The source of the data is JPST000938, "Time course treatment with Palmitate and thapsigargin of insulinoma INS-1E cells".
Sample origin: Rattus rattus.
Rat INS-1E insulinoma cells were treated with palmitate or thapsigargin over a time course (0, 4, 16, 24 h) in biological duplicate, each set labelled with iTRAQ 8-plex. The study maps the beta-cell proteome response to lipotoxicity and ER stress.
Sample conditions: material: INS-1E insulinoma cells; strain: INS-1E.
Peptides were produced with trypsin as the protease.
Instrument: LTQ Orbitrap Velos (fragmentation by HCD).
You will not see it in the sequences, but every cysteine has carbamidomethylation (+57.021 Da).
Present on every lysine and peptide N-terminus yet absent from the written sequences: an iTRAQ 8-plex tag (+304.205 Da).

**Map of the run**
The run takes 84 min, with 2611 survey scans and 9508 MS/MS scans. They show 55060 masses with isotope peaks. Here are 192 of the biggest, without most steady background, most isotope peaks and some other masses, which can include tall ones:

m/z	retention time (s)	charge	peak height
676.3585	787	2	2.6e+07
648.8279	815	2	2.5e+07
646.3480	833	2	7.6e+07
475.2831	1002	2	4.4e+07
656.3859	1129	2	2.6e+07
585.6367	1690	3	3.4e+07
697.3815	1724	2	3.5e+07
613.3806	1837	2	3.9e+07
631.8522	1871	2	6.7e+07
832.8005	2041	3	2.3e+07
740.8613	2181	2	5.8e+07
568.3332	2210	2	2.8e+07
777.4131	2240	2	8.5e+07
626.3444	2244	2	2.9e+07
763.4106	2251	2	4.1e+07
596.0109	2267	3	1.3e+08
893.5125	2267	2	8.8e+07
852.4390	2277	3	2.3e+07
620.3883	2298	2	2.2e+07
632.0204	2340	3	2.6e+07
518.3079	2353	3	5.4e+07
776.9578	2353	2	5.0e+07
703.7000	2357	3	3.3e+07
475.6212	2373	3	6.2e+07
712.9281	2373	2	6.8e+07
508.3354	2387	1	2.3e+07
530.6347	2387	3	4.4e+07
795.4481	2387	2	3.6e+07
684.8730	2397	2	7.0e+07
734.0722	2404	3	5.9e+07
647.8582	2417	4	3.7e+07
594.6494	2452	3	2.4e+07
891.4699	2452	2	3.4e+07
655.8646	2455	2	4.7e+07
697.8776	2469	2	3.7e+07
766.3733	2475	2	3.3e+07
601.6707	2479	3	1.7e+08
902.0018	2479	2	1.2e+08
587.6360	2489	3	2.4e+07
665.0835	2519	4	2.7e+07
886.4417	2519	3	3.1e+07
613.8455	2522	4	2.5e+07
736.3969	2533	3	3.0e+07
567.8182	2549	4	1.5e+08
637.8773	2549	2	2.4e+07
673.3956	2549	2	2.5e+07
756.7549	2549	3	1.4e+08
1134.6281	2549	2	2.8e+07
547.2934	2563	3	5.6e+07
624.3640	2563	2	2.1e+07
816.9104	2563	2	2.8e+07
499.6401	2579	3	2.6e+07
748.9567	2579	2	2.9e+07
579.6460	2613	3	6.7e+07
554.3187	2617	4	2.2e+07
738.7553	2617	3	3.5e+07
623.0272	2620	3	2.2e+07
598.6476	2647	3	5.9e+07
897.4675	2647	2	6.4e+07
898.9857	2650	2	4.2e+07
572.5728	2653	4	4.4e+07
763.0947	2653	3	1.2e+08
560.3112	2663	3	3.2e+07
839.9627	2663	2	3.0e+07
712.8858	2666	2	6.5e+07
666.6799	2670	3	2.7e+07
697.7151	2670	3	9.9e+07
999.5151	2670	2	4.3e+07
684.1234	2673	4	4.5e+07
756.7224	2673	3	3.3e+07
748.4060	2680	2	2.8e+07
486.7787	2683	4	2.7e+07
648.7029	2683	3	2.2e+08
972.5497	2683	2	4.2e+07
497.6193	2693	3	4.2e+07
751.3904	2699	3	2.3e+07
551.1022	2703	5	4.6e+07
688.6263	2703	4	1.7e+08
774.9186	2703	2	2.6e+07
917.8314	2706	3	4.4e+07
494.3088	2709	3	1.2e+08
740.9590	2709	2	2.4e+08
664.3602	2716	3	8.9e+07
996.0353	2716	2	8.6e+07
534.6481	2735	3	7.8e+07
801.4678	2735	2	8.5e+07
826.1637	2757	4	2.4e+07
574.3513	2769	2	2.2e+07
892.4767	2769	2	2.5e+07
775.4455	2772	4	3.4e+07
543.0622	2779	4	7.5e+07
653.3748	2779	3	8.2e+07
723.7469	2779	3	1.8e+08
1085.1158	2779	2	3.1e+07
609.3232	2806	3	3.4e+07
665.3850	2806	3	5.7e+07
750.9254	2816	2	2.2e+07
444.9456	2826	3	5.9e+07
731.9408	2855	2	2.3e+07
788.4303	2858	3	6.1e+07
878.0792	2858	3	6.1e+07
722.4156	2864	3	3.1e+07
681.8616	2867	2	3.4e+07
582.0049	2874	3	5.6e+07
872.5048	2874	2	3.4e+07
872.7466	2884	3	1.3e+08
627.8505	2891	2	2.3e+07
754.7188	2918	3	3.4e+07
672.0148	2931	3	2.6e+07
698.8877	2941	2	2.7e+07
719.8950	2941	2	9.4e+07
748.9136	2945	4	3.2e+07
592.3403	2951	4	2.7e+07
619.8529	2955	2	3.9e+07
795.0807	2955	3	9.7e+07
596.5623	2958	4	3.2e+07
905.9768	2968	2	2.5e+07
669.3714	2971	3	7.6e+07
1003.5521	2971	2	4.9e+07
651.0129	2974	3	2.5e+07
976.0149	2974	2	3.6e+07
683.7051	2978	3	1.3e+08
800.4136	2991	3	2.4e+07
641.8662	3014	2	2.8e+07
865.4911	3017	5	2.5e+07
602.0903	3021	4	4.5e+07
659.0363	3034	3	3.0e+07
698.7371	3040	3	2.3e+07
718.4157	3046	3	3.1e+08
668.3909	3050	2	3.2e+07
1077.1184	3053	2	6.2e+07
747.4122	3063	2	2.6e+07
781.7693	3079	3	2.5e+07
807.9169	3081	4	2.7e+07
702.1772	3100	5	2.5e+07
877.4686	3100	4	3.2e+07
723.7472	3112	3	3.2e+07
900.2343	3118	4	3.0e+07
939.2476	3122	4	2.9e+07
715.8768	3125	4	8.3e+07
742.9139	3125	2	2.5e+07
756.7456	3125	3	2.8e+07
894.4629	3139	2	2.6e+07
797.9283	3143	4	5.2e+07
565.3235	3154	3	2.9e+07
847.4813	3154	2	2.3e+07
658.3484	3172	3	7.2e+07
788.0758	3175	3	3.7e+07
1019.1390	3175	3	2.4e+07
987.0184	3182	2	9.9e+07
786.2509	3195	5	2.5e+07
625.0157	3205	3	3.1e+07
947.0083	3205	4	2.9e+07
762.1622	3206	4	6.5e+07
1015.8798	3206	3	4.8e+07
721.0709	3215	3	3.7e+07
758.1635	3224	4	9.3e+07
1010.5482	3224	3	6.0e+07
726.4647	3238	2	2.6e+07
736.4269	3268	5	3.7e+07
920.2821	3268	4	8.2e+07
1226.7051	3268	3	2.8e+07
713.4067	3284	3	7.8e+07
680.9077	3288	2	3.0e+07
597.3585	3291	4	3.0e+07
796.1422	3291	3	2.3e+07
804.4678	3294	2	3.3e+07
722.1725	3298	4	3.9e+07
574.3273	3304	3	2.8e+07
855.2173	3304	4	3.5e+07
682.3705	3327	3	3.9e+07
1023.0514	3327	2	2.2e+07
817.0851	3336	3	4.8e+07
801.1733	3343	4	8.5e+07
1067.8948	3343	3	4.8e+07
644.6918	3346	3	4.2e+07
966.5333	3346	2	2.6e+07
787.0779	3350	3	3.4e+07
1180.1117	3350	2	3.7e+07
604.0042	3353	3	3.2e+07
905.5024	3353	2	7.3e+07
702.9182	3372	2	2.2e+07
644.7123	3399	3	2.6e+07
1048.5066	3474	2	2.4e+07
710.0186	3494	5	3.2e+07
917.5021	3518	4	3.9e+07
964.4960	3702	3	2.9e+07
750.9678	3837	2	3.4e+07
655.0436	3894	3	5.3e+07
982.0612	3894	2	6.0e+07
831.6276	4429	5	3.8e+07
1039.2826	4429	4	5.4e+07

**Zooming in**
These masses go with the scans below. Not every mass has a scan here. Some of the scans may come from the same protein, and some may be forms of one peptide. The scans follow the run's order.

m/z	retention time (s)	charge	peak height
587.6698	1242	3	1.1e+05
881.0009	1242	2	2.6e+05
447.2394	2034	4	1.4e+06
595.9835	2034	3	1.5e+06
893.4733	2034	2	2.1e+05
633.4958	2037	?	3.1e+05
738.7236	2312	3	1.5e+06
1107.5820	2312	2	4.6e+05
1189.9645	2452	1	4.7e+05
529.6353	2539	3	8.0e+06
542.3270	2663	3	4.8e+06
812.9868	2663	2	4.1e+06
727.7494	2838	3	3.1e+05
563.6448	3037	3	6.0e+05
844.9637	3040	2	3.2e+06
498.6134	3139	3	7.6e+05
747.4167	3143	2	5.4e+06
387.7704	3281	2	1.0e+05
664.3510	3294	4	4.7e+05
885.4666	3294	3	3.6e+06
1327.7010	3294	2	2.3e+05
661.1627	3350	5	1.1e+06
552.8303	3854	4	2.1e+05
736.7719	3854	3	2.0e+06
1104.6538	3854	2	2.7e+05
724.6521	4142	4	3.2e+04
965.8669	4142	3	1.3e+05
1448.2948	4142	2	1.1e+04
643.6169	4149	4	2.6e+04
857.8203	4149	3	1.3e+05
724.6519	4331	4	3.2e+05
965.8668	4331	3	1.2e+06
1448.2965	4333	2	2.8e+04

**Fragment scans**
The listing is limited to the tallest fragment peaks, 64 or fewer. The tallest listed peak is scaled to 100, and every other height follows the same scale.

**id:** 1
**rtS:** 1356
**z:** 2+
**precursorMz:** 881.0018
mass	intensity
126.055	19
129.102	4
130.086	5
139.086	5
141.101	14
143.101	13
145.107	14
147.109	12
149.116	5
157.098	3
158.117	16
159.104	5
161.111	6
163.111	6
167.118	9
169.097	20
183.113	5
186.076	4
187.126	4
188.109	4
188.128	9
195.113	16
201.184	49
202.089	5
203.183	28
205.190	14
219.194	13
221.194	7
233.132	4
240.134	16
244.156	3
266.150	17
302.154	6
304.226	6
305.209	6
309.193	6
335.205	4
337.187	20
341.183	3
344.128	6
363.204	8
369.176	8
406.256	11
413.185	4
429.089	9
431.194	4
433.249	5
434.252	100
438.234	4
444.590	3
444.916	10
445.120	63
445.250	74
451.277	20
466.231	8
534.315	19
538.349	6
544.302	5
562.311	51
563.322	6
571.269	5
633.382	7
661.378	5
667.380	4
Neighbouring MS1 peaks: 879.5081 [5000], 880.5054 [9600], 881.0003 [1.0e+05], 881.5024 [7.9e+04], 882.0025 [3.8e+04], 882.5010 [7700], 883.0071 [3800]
Peptide matches: {"EQVPPPAAESK": 0.99}
Source protein: Transmembrane protein 214 (Tmem214, A1L1L2, Rattus norvegicus)
Peak identities: 538.349 -> y2, 434.252 -> b1, 562.311 -> b2, 661.378 -> b3, 445.250 -> y6-NH3^2, 544.302 -> b2-H2O, 406.256 -> a1, 534.315 -> a2, 633.382 -> a3, 240.134 -> internal-PAA, 266.150 -> internal-PPA, 337.187 -> internal-PPAA, 363.204 -> internal-PPPA, 369.176 -> internal-PAAE, 466.231 -> internal-PPAAE, 305.209 -> whole tag, 563.322 -> b2 M+1

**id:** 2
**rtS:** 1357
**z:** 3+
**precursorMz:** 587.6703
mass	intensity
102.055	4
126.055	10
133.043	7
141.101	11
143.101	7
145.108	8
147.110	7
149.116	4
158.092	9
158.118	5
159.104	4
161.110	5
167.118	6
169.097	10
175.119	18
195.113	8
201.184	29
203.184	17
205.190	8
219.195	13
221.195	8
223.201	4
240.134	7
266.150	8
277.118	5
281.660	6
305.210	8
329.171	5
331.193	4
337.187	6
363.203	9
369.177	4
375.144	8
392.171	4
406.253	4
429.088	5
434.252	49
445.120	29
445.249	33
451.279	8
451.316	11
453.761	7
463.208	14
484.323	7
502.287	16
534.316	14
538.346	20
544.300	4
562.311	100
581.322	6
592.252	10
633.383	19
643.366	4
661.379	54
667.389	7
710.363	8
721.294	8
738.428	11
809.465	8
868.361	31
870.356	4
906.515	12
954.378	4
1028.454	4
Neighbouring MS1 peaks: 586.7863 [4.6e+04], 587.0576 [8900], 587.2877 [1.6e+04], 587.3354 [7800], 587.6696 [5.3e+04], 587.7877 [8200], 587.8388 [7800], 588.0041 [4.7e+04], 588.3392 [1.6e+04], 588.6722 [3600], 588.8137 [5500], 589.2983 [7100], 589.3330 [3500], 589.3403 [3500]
The same neutral mass as scan 1, in a different charge state and at about the same time. Recurring here: that scan's b1, b2, b3 and y2.
Peptide matches: {"EQVPPPAAESK": 0.99}
Source protein: Transmembrane protein 214 (Tmem214, A1L1L2, Rattus norvegicus)
Peak identities: 451.316 -> y1, 538.346 -> y2, 667.389 -> y3, 738.428 -> y4, 809.465 -> y5, 906.515 -> y6, 453.761 -> y6^2, 502.287 -> y7^2, 434.252 -> b1, 562.311 -> b2, 661.379 -> b3, 445.249 -> y6-NH3^2, 544.300 -> b2-H2O, 643.366 -> b3-H2O, 534.316 -> a2, 633.383 -> a3, 141.101 -> internal-PA-CO, 167.118 -> internal-PP-CO, 169.097 -> internal-PA, 195.113 -> internal-PP, 240.134 -> internal-PAA, 266.150 -> internal-PPA, 337.187 -> internal-PPAA, 363.203 -> internal-PPPA, 369.177 -> internal-PAAE, 102.055 -> Imm-E, 305.210 -> whole tag

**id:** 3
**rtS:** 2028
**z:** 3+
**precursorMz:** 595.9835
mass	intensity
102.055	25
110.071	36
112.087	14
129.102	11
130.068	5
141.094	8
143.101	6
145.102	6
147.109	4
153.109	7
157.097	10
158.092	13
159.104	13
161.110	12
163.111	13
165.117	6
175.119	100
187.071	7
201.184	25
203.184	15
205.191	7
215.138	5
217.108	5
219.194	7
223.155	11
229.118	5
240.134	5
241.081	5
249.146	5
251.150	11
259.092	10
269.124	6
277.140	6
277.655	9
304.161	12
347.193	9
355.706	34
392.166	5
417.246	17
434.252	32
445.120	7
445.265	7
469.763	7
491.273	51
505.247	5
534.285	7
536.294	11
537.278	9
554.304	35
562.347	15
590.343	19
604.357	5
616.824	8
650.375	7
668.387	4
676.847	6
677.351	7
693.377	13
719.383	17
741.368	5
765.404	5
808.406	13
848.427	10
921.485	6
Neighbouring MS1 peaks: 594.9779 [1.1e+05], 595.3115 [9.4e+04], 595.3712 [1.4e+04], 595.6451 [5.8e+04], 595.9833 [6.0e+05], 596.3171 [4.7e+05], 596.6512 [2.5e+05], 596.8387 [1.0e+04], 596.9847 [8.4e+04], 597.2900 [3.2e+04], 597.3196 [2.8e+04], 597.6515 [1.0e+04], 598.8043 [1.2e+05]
Peptide matches: {"EGVEEIDRHIER": 0.99}
Source protein: Pre-mRNA-splicing factor 38B (Prpf38b, Q6AXY7, Rattus norvegicus)
Peak identities: 175.119 -> y1, 304.161 -> y2, 417.246 -> y3, 554.304 -> y4, 277.655 -> y4^2, 355.706 -> y5^2, 469.763 -> y7^2, 534.285 -> y8^2, 676.847 -> y11^2, 434.252 -> b1, 491.273 -> b2, 590.343 -> b3, 719.383 -> b4, 848.427 -> b5, 616.824 -> b8^2, 158.092 -> y1-NH3, 536.294 -> y4-H2O, 537.278 -> y4-NH3, 693.377 -> y5-NH3, 347.193 -> y5-NH3^2, 808.406 -> y6-NH3, 921.485 -> y7-NH3, 562.347 -> a3, 129.102 -> internal-GV-CO, 157.097 -> internal-GV, 223.155 -> internal-HI-CO, 229.118 -> internal-VE, 241.081 -> internal-EE-H2O, 251.150 -> internal-HI, 259.092 -> internal-EE, 102.055 -> Imm-E, 110.071 -> Imm-H, 112.087 -> Imm-R-NH3, 677.351 -> y11^2 M+1

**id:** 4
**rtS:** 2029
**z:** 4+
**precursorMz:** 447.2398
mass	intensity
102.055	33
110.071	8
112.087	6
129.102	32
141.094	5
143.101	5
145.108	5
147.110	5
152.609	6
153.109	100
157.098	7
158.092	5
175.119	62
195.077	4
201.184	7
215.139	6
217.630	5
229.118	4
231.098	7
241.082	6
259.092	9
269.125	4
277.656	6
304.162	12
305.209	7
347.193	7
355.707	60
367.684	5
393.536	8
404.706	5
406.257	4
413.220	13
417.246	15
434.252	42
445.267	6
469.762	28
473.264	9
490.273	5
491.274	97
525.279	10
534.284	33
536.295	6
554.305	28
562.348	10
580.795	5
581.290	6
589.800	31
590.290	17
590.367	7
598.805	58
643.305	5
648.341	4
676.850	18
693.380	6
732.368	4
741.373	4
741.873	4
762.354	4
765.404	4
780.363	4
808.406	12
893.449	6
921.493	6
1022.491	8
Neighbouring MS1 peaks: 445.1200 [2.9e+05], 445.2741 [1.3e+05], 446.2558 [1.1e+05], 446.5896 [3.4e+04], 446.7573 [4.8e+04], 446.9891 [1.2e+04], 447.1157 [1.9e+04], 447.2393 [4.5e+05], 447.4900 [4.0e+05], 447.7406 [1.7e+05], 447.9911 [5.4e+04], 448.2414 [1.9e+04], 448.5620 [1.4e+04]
Same neutral mass as scan 3, at another charge and at about the same time. Shared peaks include that scan's y2, y3, y4, y4^2, y5^2, y7^2, y8^2 and y11^2.
Peptide matches: {"EGVEEIDRHIER": 0.99}
Source protein: Pre-mRNA-splicing factor 38B (Prpf38b, Q6AXY7, Rattus norvegicus)
Peak identities: 175.119 -> y1, 304.162 -> y2, 417.246 -> y3, 554.305 -> y4, 277.656 -> y4^2, 355.707 -> y5^2, 413.220 -> y6^2, 469.762 -> y7^2, 534.284 -> y8^2, 598.805 -> y9^2, 648.341 -> y10^2, 676.850 -> y11^2, 434.252 -> b1, 491.274 -> b2, 158.092 -> y1-NH3, 536.295 -> y4-H2O, 693.380 -> y5-NH3, 347.193 -> y5-NH3^2, 808.406 -> y6-NH3, 404.706 -> y6-NH3^2, 921.493 -> y7-NH3, 525.279 -> y8-H2O^2, 589.800 -> y9-H2O^2, 590.290 -> y9-NH3^2, 473.264 -> b2-H2O, 406.257 -> a1, 562.348 -> a3, 129.102 -> internal-GV-CO, 157.098 -> internal-GV, 229.118 -> internal-VE, 231.098 -> internal-EE-CO, 241.082 -> internal-EE-H2O, 259.092 -> internal-EE, 102.055 -> Imm-E, 110.071 -> Imm-H, 112.087 -> Imm-R-NH3, 305.209 -> whole tag

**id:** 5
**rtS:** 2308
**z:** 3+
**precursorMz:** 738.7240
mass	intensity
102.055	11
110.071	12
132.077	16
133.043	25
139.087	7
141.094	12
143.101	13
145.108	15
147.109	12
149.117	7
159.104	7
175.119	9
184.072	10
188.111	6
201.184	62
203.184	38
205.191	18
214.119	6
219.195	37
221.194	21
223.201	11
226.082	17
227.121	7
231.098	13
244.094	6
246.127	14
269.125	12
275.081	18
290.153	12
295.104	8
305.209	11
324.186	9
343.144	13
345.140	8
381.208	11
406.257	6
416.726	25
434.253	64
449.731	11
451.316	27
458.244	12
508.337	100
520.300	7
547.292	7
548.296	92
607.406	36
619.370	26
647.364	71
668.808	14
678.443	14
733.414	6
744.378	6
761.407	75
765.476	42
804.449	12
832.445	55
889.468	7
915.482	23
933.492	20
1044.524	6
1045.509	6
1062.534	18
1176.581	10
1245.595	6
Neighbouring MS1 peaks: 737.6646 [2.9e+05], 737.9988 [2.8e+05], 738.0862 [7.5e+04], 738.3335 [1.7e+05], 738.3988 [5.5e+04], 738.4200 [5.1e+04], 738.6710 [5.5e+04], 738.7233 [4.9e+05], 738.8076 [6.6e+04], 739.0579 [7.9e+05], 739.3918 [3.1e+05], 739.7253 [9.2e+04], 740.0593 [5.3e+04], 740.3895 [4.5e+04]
Peptide matches: {"ENVNATENCISAVGK": 0.99}
Source protein: Importin 5 (Ipo5, A0ABK0LAL4, Rattus norvegicus)
Peak identities: 451.316 -> y1, 508.337 -> y2, 607.406 -> y3, 678.443 -> y4, 765.476 -> y5, 434.253 -> b1, 548.296 -> b2, 647.364 -> b3, 761.407 -> b4, 832.445 -> b5, 933.492 -> b6, 1062.534 -> b7, 1176.581 -> b8, 744.378 -> b4-NH3, 915.482 -> b6-H2O, 1044.524 -> b7-H2O, 1045.509 -> b7-NH3, 406.257 -> a1, 520.300 -> a2, 619.370 -> a3, 733.414 -> a4, 804.449 -> a5, 214.119 -> internal-NV, 226.082 -> internal-EN-H2O, 231.098 -> internal-TE, 244.094 -> internal-EN, 275.081 -> internal-NC, 345.140 -> internal-TEN, 102.055 -> Imm-E, 133.043 -> Imm-C(cam), 305.209 -> whole tag

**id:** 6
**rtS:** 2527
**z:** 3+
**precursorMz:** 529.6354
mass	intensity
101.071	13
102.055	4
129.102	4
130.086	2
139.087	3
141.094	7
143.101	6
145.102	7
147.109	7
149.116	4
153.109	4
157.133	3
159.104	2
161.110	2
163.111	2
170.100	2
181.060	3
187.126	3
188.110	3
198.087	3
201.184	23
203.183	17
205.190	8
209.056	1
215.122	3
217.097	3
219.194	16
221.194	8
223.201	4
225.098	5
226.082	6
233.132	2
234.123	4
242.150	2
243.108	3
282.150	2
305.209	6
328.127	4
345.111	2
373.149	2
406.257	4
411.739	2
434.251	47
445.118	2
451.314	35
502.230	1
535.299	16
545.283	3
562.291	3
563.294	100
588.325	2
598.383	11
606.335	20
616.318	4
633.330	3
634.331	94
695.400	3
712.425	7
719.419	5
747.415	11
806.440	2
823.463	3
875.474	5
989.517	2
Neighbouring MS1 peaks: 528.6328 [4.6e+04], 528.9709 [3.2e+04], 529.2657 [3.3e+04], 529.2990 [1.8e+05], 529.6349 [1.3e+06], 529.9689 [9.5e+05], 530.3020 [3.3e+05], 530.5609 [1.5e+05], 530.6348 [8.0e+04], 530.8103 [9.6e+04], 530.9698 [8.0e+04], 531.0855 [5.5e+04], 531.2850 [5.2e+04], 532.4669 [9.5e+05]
Peptide matches: {"EEAIQNFK": 0.99}
Source protein: Transcription elongation regulator 1 (Tcerg1, A0ABK0LU61, Rattus norvegicus)
Peak identities: 451.314 -> y1, 598.383 -> y2, 712.425 -> y3, 434.251 -> b1, 563.294 -> b2, 634.331 -> b3, 747.415 -> b4, 875.474 -> b5, 989.517 -> b6, 695.400 -> y3-NH3, 823.463 -> y4-NH3, 545.283 -> b2-H2O, 616.318 -> b3-H2O, 406.257 -> a1, 535.299 -> a2, 606.335 -> a3, 719.419 -> a4, 242.150 -> internal-IQ, 243.108 -> internal-QN, 101.071 -> Imm-Q, 102.055 -> Imm-E, 305.209 -> whole tag

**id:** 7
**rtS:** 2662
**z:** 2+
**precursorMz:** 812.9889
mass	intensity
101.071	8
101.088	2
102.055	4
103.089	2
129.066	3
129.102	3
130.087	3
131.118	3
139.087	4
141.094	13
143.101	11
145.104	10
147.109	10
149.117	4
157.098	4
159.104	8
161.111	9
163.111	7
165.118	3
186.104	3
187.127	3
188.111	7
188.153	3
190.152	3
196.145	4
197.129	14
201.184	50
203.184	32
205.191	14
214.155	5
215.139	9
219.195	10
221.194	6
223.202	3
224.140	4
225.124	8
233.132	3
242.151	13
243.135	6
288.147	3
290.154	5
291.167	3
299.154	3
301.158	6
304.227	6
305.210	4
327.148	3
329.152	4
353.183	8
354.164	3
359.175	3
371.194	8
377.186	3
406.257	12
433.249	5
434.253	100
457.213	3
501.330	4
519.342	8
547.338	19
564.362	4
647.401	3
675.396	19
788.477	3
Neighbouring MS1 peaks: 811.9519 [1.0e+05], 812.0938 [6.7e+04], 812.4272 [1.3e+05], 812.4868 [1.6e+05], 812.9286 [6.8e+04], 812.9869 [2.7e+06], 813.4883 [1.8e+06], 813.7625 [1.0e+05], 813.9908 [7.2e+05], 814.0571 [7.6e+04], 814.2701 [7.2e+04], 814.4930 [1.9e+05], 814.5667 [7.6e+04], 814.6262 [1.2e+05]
Peptide matches: {"EIQLEISGK": 0.95}
Source protein: NOC2-like nucleolar associated transcriptional repressor (Noc2l, E9PTF3, Rattus norvegicus)
Peak identities: 434.253 -> b1, 547.338 -> b2, 675.396 -> b3, 788.477 -> b4, 406.257 -> a1, 519.342 -> a2, 647.401 -> a3, 353.183 -> internal-QLE-H2O, 371.194 -> internal-QLE, 101.071 -> Imm-Q, 102.055 -> Imm-E, 305.210 -> whole tag

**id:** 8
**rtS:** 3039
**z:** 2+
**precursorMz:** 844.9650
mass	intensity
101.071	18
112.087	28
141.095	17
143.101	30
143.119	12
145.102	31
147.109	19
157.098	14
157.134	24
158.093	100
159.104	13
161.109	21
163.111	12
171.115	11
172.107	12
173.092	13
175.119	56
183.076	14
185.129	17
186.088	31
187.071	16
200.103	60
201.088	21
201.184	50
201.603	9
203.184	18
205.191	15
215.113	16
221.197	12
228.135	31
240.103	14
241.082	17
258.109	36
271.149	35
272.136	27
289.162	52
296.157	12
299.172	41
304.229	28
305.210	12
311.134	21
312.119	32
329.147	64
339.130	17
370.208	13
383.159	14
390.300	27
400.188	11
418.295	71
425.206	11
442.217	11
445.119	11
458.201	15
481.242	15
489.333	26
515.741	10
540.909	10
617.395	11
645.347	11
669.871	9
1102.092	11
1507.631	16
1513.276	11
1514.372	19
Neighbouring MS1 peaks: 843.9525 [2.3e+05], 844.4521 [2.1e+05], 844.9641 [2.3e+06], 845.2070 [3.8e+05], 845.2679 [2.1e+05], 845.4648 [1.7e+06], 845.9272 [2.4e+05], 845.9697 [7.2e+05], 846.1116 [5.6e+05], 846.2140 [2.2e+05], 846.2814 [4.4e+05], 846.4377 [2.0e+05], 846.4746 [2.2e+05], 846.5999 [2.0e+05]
Peptide matches: {"LAQEAINAVGEGGR": 0.90}
Source protein: EEF1A lysine methyltransferase 1 (RGD1306762_predicted, A6KHC3, Rattus norvegicus)
Peak identities: 175.119 -> y1, 289.162 -> y3, 645.347 -> y7, 418.295 -> b1, 489.333 -> b2, 617.395 -> b3, 158.093 -> y1-NH3, 215.113 -> y2-NH3, 271.149 -> y3-H2O, 272.136 -> y3-NH3, 400.188 -> y4-H2O, 458.201 -> y5-NH3, 390.300 -> a1, 228.135 -> internal-AVG, 299.172 -> internal-AIN, 311.134 -> internal-AQE-H2O, 329.147 -> internal-AQE, 370.208 -> internal-AINA, 101.071 -> Imm-Q, 112.087 -> Imm-R-NH3, 305.210 -> whole tag

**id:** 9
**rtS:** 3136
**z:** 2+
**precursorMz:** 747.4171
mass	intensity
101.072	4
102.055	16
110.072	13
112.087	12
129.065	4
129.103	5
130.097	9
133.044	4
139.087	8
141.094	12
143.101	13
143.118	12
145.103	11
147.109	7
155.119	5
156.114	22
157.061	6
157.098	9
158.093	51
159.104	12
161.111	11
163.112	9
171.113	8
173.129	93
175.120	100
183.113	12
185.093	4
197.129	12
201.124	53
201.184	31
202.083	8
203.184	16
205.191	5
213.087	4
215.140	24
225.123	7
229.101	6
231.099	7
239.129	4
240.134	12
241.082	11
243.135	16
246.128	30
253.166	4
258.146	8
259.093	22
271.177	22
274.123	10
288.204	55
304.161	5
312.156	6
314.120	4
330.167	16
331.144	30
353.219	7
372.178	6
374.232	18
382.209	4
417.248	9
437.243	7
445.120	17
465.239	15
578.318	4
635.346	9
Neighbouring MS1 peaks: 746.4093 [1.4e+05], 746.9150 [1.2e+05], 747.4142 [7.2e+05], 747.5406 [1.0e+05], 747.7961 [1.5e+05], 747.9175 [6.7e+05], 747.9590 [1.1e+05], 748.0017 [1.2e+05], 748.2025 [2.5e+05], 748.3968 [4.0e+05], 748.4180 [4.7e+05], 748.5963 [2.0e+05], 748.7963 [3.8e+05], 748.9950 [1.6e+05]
Peptide matches: {"CLGISLEELR": 0.99}
Source protein: N-acetylgalactosamine kinase (Galk2, Q5XIG6, Rattus norvegicus)
Peak identities: 175.120 -> y1, 288.204 -> y2, 417.248 -> y3, 465.239 -> b1, 578.318 -> b2, 635.346 -> b3, 158.093 -> y1-NH3, 271.177 -> y2-NH3, 437.243 -> a1, 240.134 -> internal-GIS-H2O, 258.146 -> internal-GIS, 312.156 -> internal-SLE-H2O, 330.167 -> internal-SLE, 372.178 -> internal-LEE, 102.055 -> Imm-E, 112.087 -> Imm-R-NH3, 133.044 -> Imm-C(cam)

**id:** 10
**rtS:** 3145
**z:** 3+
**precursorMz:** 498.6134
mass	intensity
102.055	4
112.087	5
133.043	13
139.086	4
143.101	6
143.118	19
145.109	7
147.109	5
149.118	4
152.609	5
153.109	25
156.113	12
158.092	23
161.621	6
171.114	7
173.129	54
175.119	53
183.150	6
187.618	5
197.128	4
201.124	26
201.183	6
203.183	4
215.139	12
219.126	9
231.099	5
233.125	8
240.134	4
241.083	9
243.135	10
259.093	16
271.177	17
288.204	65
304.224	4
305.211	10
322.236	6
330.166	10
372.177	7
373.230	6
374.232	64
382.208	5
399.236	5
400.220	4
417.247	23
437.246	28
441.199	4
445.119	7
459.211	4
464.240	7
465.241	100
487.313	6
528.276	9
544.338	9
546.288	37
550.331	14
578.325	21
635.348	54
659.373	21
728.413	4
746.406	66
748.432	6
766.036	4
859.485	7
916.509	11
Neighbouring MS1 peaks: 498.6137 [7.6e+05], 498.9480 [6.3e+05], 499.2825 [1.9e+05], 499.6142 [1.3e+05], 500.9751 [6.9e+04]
The same neutral mass as scan 9, at another charge and at about the same time. Recurring here: scan 9's b1, b2, b3, y1, y2 and y3.
Peptide matches: {"CLGISLEELR": 0.99}
Source protein: N-acetylgalactosamine kinase (Galk2, Q5XIG6, Rattus norvegicus)
Peak identities: 175.119 -> y1, 288.204 -> y2, 417.247 -> y3, 546.288 -> y4, 659.373 -> y5, 746.406 -> y6, 859.485 -> y7, 916.509 -> y8, 465.241 -> b1, 578.325 -> b2, 635.348 -> b3, 748.432 -> b4, 158.092 -> y1-NH3, 271.177 -> y2-NH3, 399.236 -> y3-H2O, 400.220 -> y3-NH3, 528.276 -> y4-H2O, 437.246 -> a1, 550.331 -> a2, 143.118 -> internal-LG-CO, 171.114 -> internal-LG, 173.129 -> internal-IS-CO, 201.124 -> internal-IS, 215.139 -> internal-LE-CO, 231.099 -> internal-EE-CO, 241.083 -> internal-EE-H2O, 243.135 -> internal-LE, 259.093 -> internal-EE, 330.166 -> internal-SLE, 372.177 -> internal-LEE, 459.211 -> internal-SLEE, 102.055 -> Imm-E, 112.087 -> Imm-R-NH3, 133.043 -> Imm-C(cam), 305.211 -> whole tag

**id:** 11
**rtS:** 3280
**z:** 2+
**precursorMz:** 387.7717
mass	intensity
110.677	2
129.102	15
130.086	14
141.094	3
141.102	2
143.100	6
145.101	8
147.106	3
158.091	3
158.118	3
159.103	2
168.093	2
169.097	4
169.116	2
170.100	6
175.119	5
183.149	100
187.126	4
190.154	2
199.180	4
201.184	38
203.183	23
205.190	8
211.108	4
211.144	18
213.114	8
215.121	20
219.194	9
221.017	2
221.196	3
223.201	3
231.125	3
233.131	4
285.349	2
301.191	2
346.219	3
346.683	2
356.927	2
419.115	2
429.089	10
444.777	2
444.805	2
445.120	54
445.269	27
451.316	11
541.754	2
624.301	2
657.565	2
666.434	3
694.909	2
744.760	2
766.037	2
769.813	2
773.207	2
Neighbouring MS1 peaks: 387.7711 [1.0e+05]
Peptide matches: unassigned

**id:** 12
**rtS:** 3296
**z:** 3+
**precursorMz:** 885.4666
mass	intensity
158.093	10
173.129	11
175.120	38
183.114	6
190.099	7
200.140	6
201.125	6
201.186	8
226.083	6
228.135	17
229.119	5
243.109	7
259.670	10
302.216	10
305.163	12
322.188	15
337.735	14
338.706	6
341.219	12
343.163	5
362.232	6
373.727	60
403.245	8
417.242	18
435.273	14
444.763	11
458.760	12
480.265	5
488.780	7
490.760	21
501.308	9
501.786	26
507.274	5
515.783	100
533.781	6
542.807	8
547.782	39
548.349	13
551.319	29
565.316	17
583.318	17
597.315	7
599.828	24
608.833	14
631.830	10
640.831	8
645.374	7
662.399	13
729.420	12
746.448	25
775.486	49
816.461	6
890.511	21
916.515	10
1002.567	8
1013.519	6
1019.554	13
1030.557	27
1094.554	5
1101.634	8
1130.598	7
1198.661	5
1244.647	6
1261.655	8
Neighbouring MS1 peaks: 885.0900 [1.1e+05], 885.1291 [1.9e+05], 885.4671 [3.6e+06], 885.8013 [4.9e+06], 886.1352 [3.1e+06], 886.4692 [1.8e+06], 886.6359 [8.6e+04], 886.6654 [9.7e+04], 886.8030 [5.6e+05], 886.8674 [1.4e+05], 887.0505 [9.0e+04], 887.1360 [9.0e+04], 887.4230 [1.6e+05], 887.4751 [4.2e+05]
Peptide matches: {"GRLDSM[Oxidation]NVSLNQEDLNLLFR": 0.99}
Source protein: Vacuolar protein sorting 13 homolog C (Vps13c, A0A8I5ZMR7, Rattus norvegicus)
Peak identities: 175.120 -> y1, 322.188 -> y2, 435.273 -> y3, 548.349 -> y4, 662.399 -> y5, 775.486 -> y6, 890.511 -> y7, 1019.554 -> y8, 1261.655 -> y10, 362.232 -> b1, 259.670 -> b2^2, 746.448 -> b4, 373.727 -> b4^2, 417.242 -> b5^2, 490.760 -> b6^2, 1094.554 -> b7, 547.782 -> b7^2, 597.315 -> b8^2, 640.831 -> b9^2, 158.093 -> y1-NH3, 305.163 -> y2-NH3, 645.374 -> y5-NH3, 1130.598 -> y9-NH3, 501.308 -> b2-NH3, 729.420 -> b4-NH3, 816.461 -> b5-NH3, 916.515 -> b6-CH4SO, 1030.557 -> b7-CH4SO, 631.830 -> b9-H2O^2, 173.129 -> internal-SL-CO, 183.114 -> internal-SL-H2O, 200.140 -> internal-LN-CO, 201.125 -> internal-SL, 228.135 -> internal-LN, 229.119 -> internal-LD, 243.109 -> internal-NQ, 341.219 -> internal-LNL, 343.163 -> internal-DLN

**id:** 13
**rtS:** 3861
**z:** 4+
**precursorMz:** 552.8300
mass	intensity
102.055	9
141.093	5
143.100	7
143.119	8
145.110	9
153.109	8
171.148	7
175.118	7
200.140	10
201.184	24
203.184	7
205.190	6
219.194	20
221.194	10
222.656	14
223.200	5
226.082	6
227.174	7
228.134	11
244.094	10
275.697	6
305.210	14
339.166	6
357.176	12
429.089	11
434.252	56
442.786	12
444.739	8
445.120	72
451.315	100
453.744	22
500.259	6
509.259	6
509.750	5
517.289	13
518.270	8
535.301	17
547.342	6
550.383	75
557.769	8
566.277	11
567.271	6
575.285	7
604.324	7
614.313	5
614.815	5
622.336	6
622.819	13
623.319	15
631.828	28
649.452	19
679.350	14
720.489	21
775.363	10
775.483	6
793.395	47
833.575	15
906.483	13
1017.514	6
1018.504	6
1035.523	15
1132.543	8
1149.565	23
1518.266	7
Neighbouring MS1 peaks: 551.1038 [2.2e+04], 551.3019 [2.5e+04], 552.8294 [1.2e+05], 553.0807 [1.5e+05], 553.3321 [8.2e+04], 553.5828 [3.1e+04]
Peptide matches: {"ETSGNLENLLLAVVK": 0.99}
Source protein: Annexin A5 (Anxa5, P14668, Rattus norvegicus)
Peak identities: 451.315 -> y1, 550.383 -> y2, 275.697 -> y2^2, 649.452 -> y3, 720.489 -> y4, 833.575 -> y5, 434.252 -> b1, 535.301 -> b2, 622.336 -> b3, 679.350 -> b4, 793.395 -> b5, 906.483 -> b6, 1035.523 -> b7, 1149.565 -> b8, 517.289 -> b2-H2O, 604.324 -> b3-H2O, 1017.514 -> b7-H2O, 1018.504 -> b7-NH3, 1132.543 -> b8-NH3, 200.140 -> internal-NL-CO, 226.082 -> internal-EN-H2O, 227.174 -> internal-LL, 228.134 -> internal-NL, 244.094 -> internal-EN, 339.166 -> internal-NLE-H2O, 357.176 -> internal-NLE, 102.055 -> Imm-E, 305.210 -> whole tag

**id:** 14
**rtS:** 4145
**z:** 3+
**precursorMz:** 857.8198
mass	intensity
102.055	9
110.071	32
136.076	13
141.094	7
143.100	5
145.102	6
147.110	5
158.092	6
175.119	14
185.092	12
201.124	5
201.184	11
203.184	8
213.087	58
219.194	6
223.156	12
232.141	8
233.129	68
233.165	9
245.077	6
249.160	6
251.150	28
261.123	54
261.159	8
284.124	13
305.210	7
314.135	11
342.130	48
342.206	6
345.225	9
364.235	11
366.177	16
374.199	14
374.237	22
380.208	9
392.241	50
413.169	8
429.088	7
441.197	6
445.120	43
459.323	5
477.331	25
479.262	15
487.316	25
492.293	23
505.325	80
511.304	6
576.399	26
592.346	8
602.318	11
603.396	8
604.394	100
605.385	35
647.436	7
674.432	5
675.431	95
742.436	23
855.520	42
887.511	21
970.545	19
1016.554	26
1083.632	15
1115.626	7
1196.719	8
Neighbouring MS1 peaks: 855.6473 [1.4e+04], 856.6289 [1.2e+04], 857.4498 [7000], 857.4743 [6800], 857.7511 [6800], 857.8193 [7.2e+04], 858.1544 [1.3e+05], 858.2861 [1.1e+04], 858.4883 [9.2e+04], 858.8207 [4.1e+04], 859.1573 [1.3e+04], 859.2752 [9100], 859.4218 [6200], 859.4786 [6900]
Peptide matches: {"SLVAPDEVPYLLDLHLFLGR": 0.99}
Source protein: ATP-dependent RNA helicase DDX54 (Ddx54, D3ZHY6, Rattus norvegicus)
Peak identities: 175.119 -> y1, 232.141 -> y2, 345.225 -> y3, 492.293 -> y4, 605.385 -> y5, 742.436 -> y6, 855.520 -> y7, 970.545 -> y8, 1083.632 -> y9, 1196.719 -> y10, 392.241 -> b1, 505.325 -> b2, 604.394 -> b3, 675.431 -> b4, 887.511 -> b6, 1016.554 -> b7, 1115.626 -> b8, 158.092 -> y1-NH3, 487.316 -> b2-H2O, 477.331 -> a2, 576.399 -> a3, 647.436 -> a4, 185.092 -> internal-PD-CO, 213.087 -> internal-PD, 223.156 -> internal-LH-CO, 233.129 -> internal-PY-CO, 233.165 -> internal-LF-CO, 245.077 -> internal-DE, 251.150 -> internal-LH, 261.123 -> internal-PY, 261.159 -> internal-LF, 284.124 -> internal-APD, 342.130 -> internal-PDE, 342.206 -> internal-LLD, 364.235 -> internal-LHL, 366.177 -> internal-DLH, 413.169 -> internal-APDE, 441.197 -> internal-PDEV, 479.262 -> internal-LDLH, 511.304 -> internal-LHLF, 602.318 -> internal-PYLLD, 102.055 -> Imm-E, 110.071 -> Imm-H, 136.076 -> Imm-Y, 305.210 -> whole tag

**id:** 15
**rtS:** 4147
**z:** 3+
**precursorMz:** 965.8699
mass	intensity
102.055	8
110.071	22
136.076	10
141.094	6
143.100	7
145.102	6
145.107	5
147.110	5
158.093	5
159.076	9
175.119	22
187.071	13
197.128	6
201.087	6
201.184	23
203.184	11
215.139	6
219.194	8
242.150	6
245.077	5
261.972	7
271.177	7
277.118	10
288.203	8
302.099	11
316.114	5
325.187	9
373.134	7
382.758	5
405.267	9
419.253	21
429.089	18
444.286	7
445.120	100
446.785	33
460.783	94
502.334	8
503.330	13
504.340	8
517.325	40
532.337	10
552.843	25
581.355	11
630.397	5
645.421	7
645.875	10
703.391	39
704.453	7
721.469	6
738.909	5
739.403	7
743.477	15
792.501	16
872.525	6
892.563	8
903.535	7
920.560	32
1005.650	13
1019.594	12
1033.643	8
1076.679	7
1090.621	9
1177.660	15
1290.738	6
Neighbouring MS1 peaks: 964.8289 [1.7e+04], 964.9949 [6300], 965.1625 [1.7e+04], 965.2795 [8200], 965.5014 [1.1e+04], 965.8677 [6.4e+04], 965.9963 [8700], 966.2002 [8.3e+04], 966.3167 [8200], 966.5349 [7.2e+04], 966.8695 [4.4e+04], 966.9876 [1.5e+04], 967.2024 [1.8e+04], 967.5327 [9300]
Peptide matches: {"RLFAQLAGEDAEISAFELQTILR": 0.99}
Source protein: Calpain-2 catalytic subunit (Capn2, Q07009, Rattus norvegicus)
Peak identities: 175.119 -> y1, 288.203 -> y2, 502.334 -> y4, 630.397 -> y5, 743.477 -> y6, 872.525 -> y7, 1019.594 -> y8, 1090.621 -> y9, 1177.660 -> y10, 721.469 -> b3, 792.501 -> b4, 920.560 -> b5, 460.783 -> b5^2, 1033.643 -> b6, 517.325 -> b6^2, 552.843 -> b7^2, 581.355 -> b8^2, 1290.738 -> b9, 645.875 -> b9^2, 703.391 -> b10^2, 738.909 -> b11^2, 158.093 -> y1-NH3, 271.177 -> y2-NH3, 903.535 -> b5-NH3, 892.563 -> a5, 1005.650 -> a6, 159.076 -> internal-SA, 187.071 -> internal-GE, 197.128 -> internal-TI-H2O, 201.087 -> internal-AE, 215.139 -> internal-TI, 242.150 -> internal-QL, 245.077 -> internal-ED, 277.118 -> internal-FE, 302.099 -> internal-GED, 316.114 -> internal-EDA, 373.134 -> internal-AGED, 102.055 -> Imm-E, 739.403 -> b11^2 M+1

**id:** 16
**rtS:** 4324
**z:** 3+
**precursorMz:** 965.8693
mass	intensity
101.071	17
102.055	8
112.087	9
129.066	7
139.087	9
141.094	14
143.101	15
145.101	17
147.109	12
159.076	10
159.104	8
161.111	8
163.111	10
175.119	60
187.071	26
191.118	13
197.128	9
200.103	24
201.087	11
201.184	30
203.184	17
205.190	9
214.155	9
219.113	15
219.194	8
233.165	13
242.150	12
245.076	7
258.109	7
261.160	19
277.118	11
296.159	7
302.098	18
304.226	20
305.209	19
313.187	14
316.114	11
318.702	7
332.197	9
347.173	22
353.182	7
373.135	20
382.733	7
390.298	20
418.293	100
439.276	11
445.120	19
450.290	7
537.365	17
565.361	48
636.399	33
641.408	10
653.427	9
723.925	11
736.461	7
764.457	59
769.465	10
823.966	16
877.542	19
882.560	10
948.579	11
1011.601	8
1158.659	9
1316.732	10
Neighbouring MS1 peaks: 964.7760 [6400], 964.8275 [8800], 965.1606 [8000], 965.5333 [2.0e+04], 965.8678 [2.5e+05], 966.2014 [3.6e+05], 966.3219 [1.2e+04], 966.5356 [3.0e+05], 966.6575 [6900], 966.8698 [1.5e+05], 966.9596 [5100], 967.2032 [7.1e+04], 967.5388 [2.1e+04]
Peptide matches: {"LFAQLAGEDAEISAFELQTILRR": 0.90}
Source protein: Calpain-2 catalytic subunit (Capn2, Q07009, Rattus norvegicus)
Peak identities: 175.119 -> y1, 450.290 -> y7^2, 723.925 -> y12^2, 823.966 -> y14^2, 418.293 -> b1, 565.361 -> b2, 636.399 -> b3, 764.457 -> b4, 877.542 -> b5, 948.579 -> b6, 641.408 -> y5-NH3, 769.465 -> y6-NH3, 1011.601 -> y8-NH3, 1158.659 -> y9-NH3, 1316.732 -> y11-NH3, 390.298 -> a1, 537.365 -> a2, 736.461 -> a4, 129.066 -> internal-AG, 159.076 -> internal-SA, 187.071 -> internal-GE, 191.118 -> internal-FA-CO, 200.103 -> internal-AQ, 201.087 -> internal-AE, 214.155 -> internal-QL-CO, 219.113 -> internal-FA, 242.150 -> internal-QL, 245.076 -> internal-ED, 258.109 -> internal-AGE, 277.118 -> internal-FE, 302.098 -> internal-GED, 313.187 -> internal-AQL, 316.114 -> internal-EDA, 347.173 -> internal-FAQ, 373.135 -> internal-AGED, 101.071 -> Imm-Q, 102.055 -> Imm-E, 112.087 -> Imm-R-NH3, 305.209 -> whole tag

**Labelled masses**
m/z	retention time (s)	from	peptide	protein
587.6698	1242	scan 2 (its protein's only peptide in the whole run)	EQVPPPAAESK	Tmem214 (rests on one peptide)
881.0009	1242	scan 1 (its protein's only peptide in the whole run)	EQVPPPAAESK	Tmem214 (rests on one peptide)
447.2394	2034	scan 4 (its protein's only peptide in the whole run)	EGVEEIDRHIER	Prpf38b (rests on one peptide)
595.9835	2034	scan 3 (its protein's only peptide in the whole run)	EGVEEIDRHIER	Prpf38b (rests on one peptide)
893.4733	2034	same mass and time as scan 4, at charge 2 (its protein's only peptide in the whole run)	EGVEEIDRHIER	Prpf38b (rests on one peptide)
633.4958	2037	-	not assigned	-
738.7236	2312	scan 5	ENVNATENCISAVGK	Ipo5
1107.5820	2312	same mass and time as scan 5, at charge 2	ENVNATENCISAVGK	Ipo5
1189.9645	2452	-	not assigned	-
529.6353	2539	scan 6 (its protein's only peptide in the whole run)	EEAIQNFK	Tcerg1 (rests on one peptide)
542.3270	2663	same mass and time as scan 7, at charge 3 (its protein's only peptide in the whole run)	EIQLEISGK	Noc2l (rests on one peptide)
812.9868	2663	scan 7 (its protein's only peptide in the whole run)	EIQLEISGK	Noc2l (rests on one peptide)
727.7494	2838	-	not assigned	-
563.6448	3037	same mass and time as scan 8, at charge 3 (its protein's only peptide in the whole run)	LAQEAINAVGEGGR	EEF1A lysine methyltransferase 1 (A6KHC3) (rests on one peptide)
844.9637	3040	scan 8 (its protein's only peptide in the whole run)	LAQEAINAVGEGGR	EEF1A lysine methyltransferase 1 (A6KHC3) (rests on one peptide)
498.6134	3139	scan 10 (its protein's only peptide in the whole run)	CLGISLEELR	Galk2 (rests on one peptide)
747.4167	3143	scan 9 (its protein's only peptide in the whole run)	CLGISLEELR	Galk2 (rests on one peptide)
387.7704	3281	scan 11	not assigned	-
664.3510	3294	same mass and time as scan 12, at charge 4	GRLDSM[Oxidation]NVSLNQEDLNLLFR	Vps13c
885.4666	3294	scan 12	GRLDSM[Oxidation]NVSLNQEDLNLLFR	Vps13c
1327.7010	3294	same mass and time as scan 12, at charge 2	GRLDSM[Oxidation]NVSLNQEDLNLLFR	Vps13c
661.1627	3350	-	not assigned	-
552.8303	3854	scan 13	ETSGNLENLLLAVVK	Anxa5
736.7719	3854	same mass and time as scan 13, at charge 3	ETSGNLENLLLAVVK	Anxa5
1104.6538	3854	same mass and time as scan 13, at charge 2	ETSGNLENLLLAVVK	Anxa5
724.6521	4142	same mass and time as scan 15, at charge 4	RLFAQLAGEDAEISAFELQTILR	Capn2
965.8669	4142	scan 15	RLFAQLAGEDAEISAFELQTILR	Capn2
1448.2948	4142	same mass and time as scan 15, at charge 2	RLFAQLAGEDAEISAFELQTILR	Capn2
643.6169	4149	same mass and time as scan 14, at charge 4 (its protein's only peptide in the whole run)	SLVAPDEVPYLLDLHLFLGR	Ddx54 (rests on one peptide)
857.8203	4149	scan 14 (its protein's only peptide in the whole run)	SLVAPDEVPYLLDLHLFLGR	Ddx54 (rests on one peptide)
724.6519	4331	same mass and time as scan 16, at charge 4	LFAQLAGEDAEISAFELQTILRR	Capn2
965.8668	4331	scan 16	LFAQLAGEDAEISAFELQTILRR	Capn2
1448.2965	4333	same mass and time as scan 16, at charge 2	LFAQLAGEDAEISAFELQTILRR	Capn2

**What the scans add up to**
- Scans 15 and 16: 2 peptides of Calpain-2 catalytic subunit (Capn2, Q07009, Rattus norvegicus). These scans cover residues 536-559 of its 700 residues.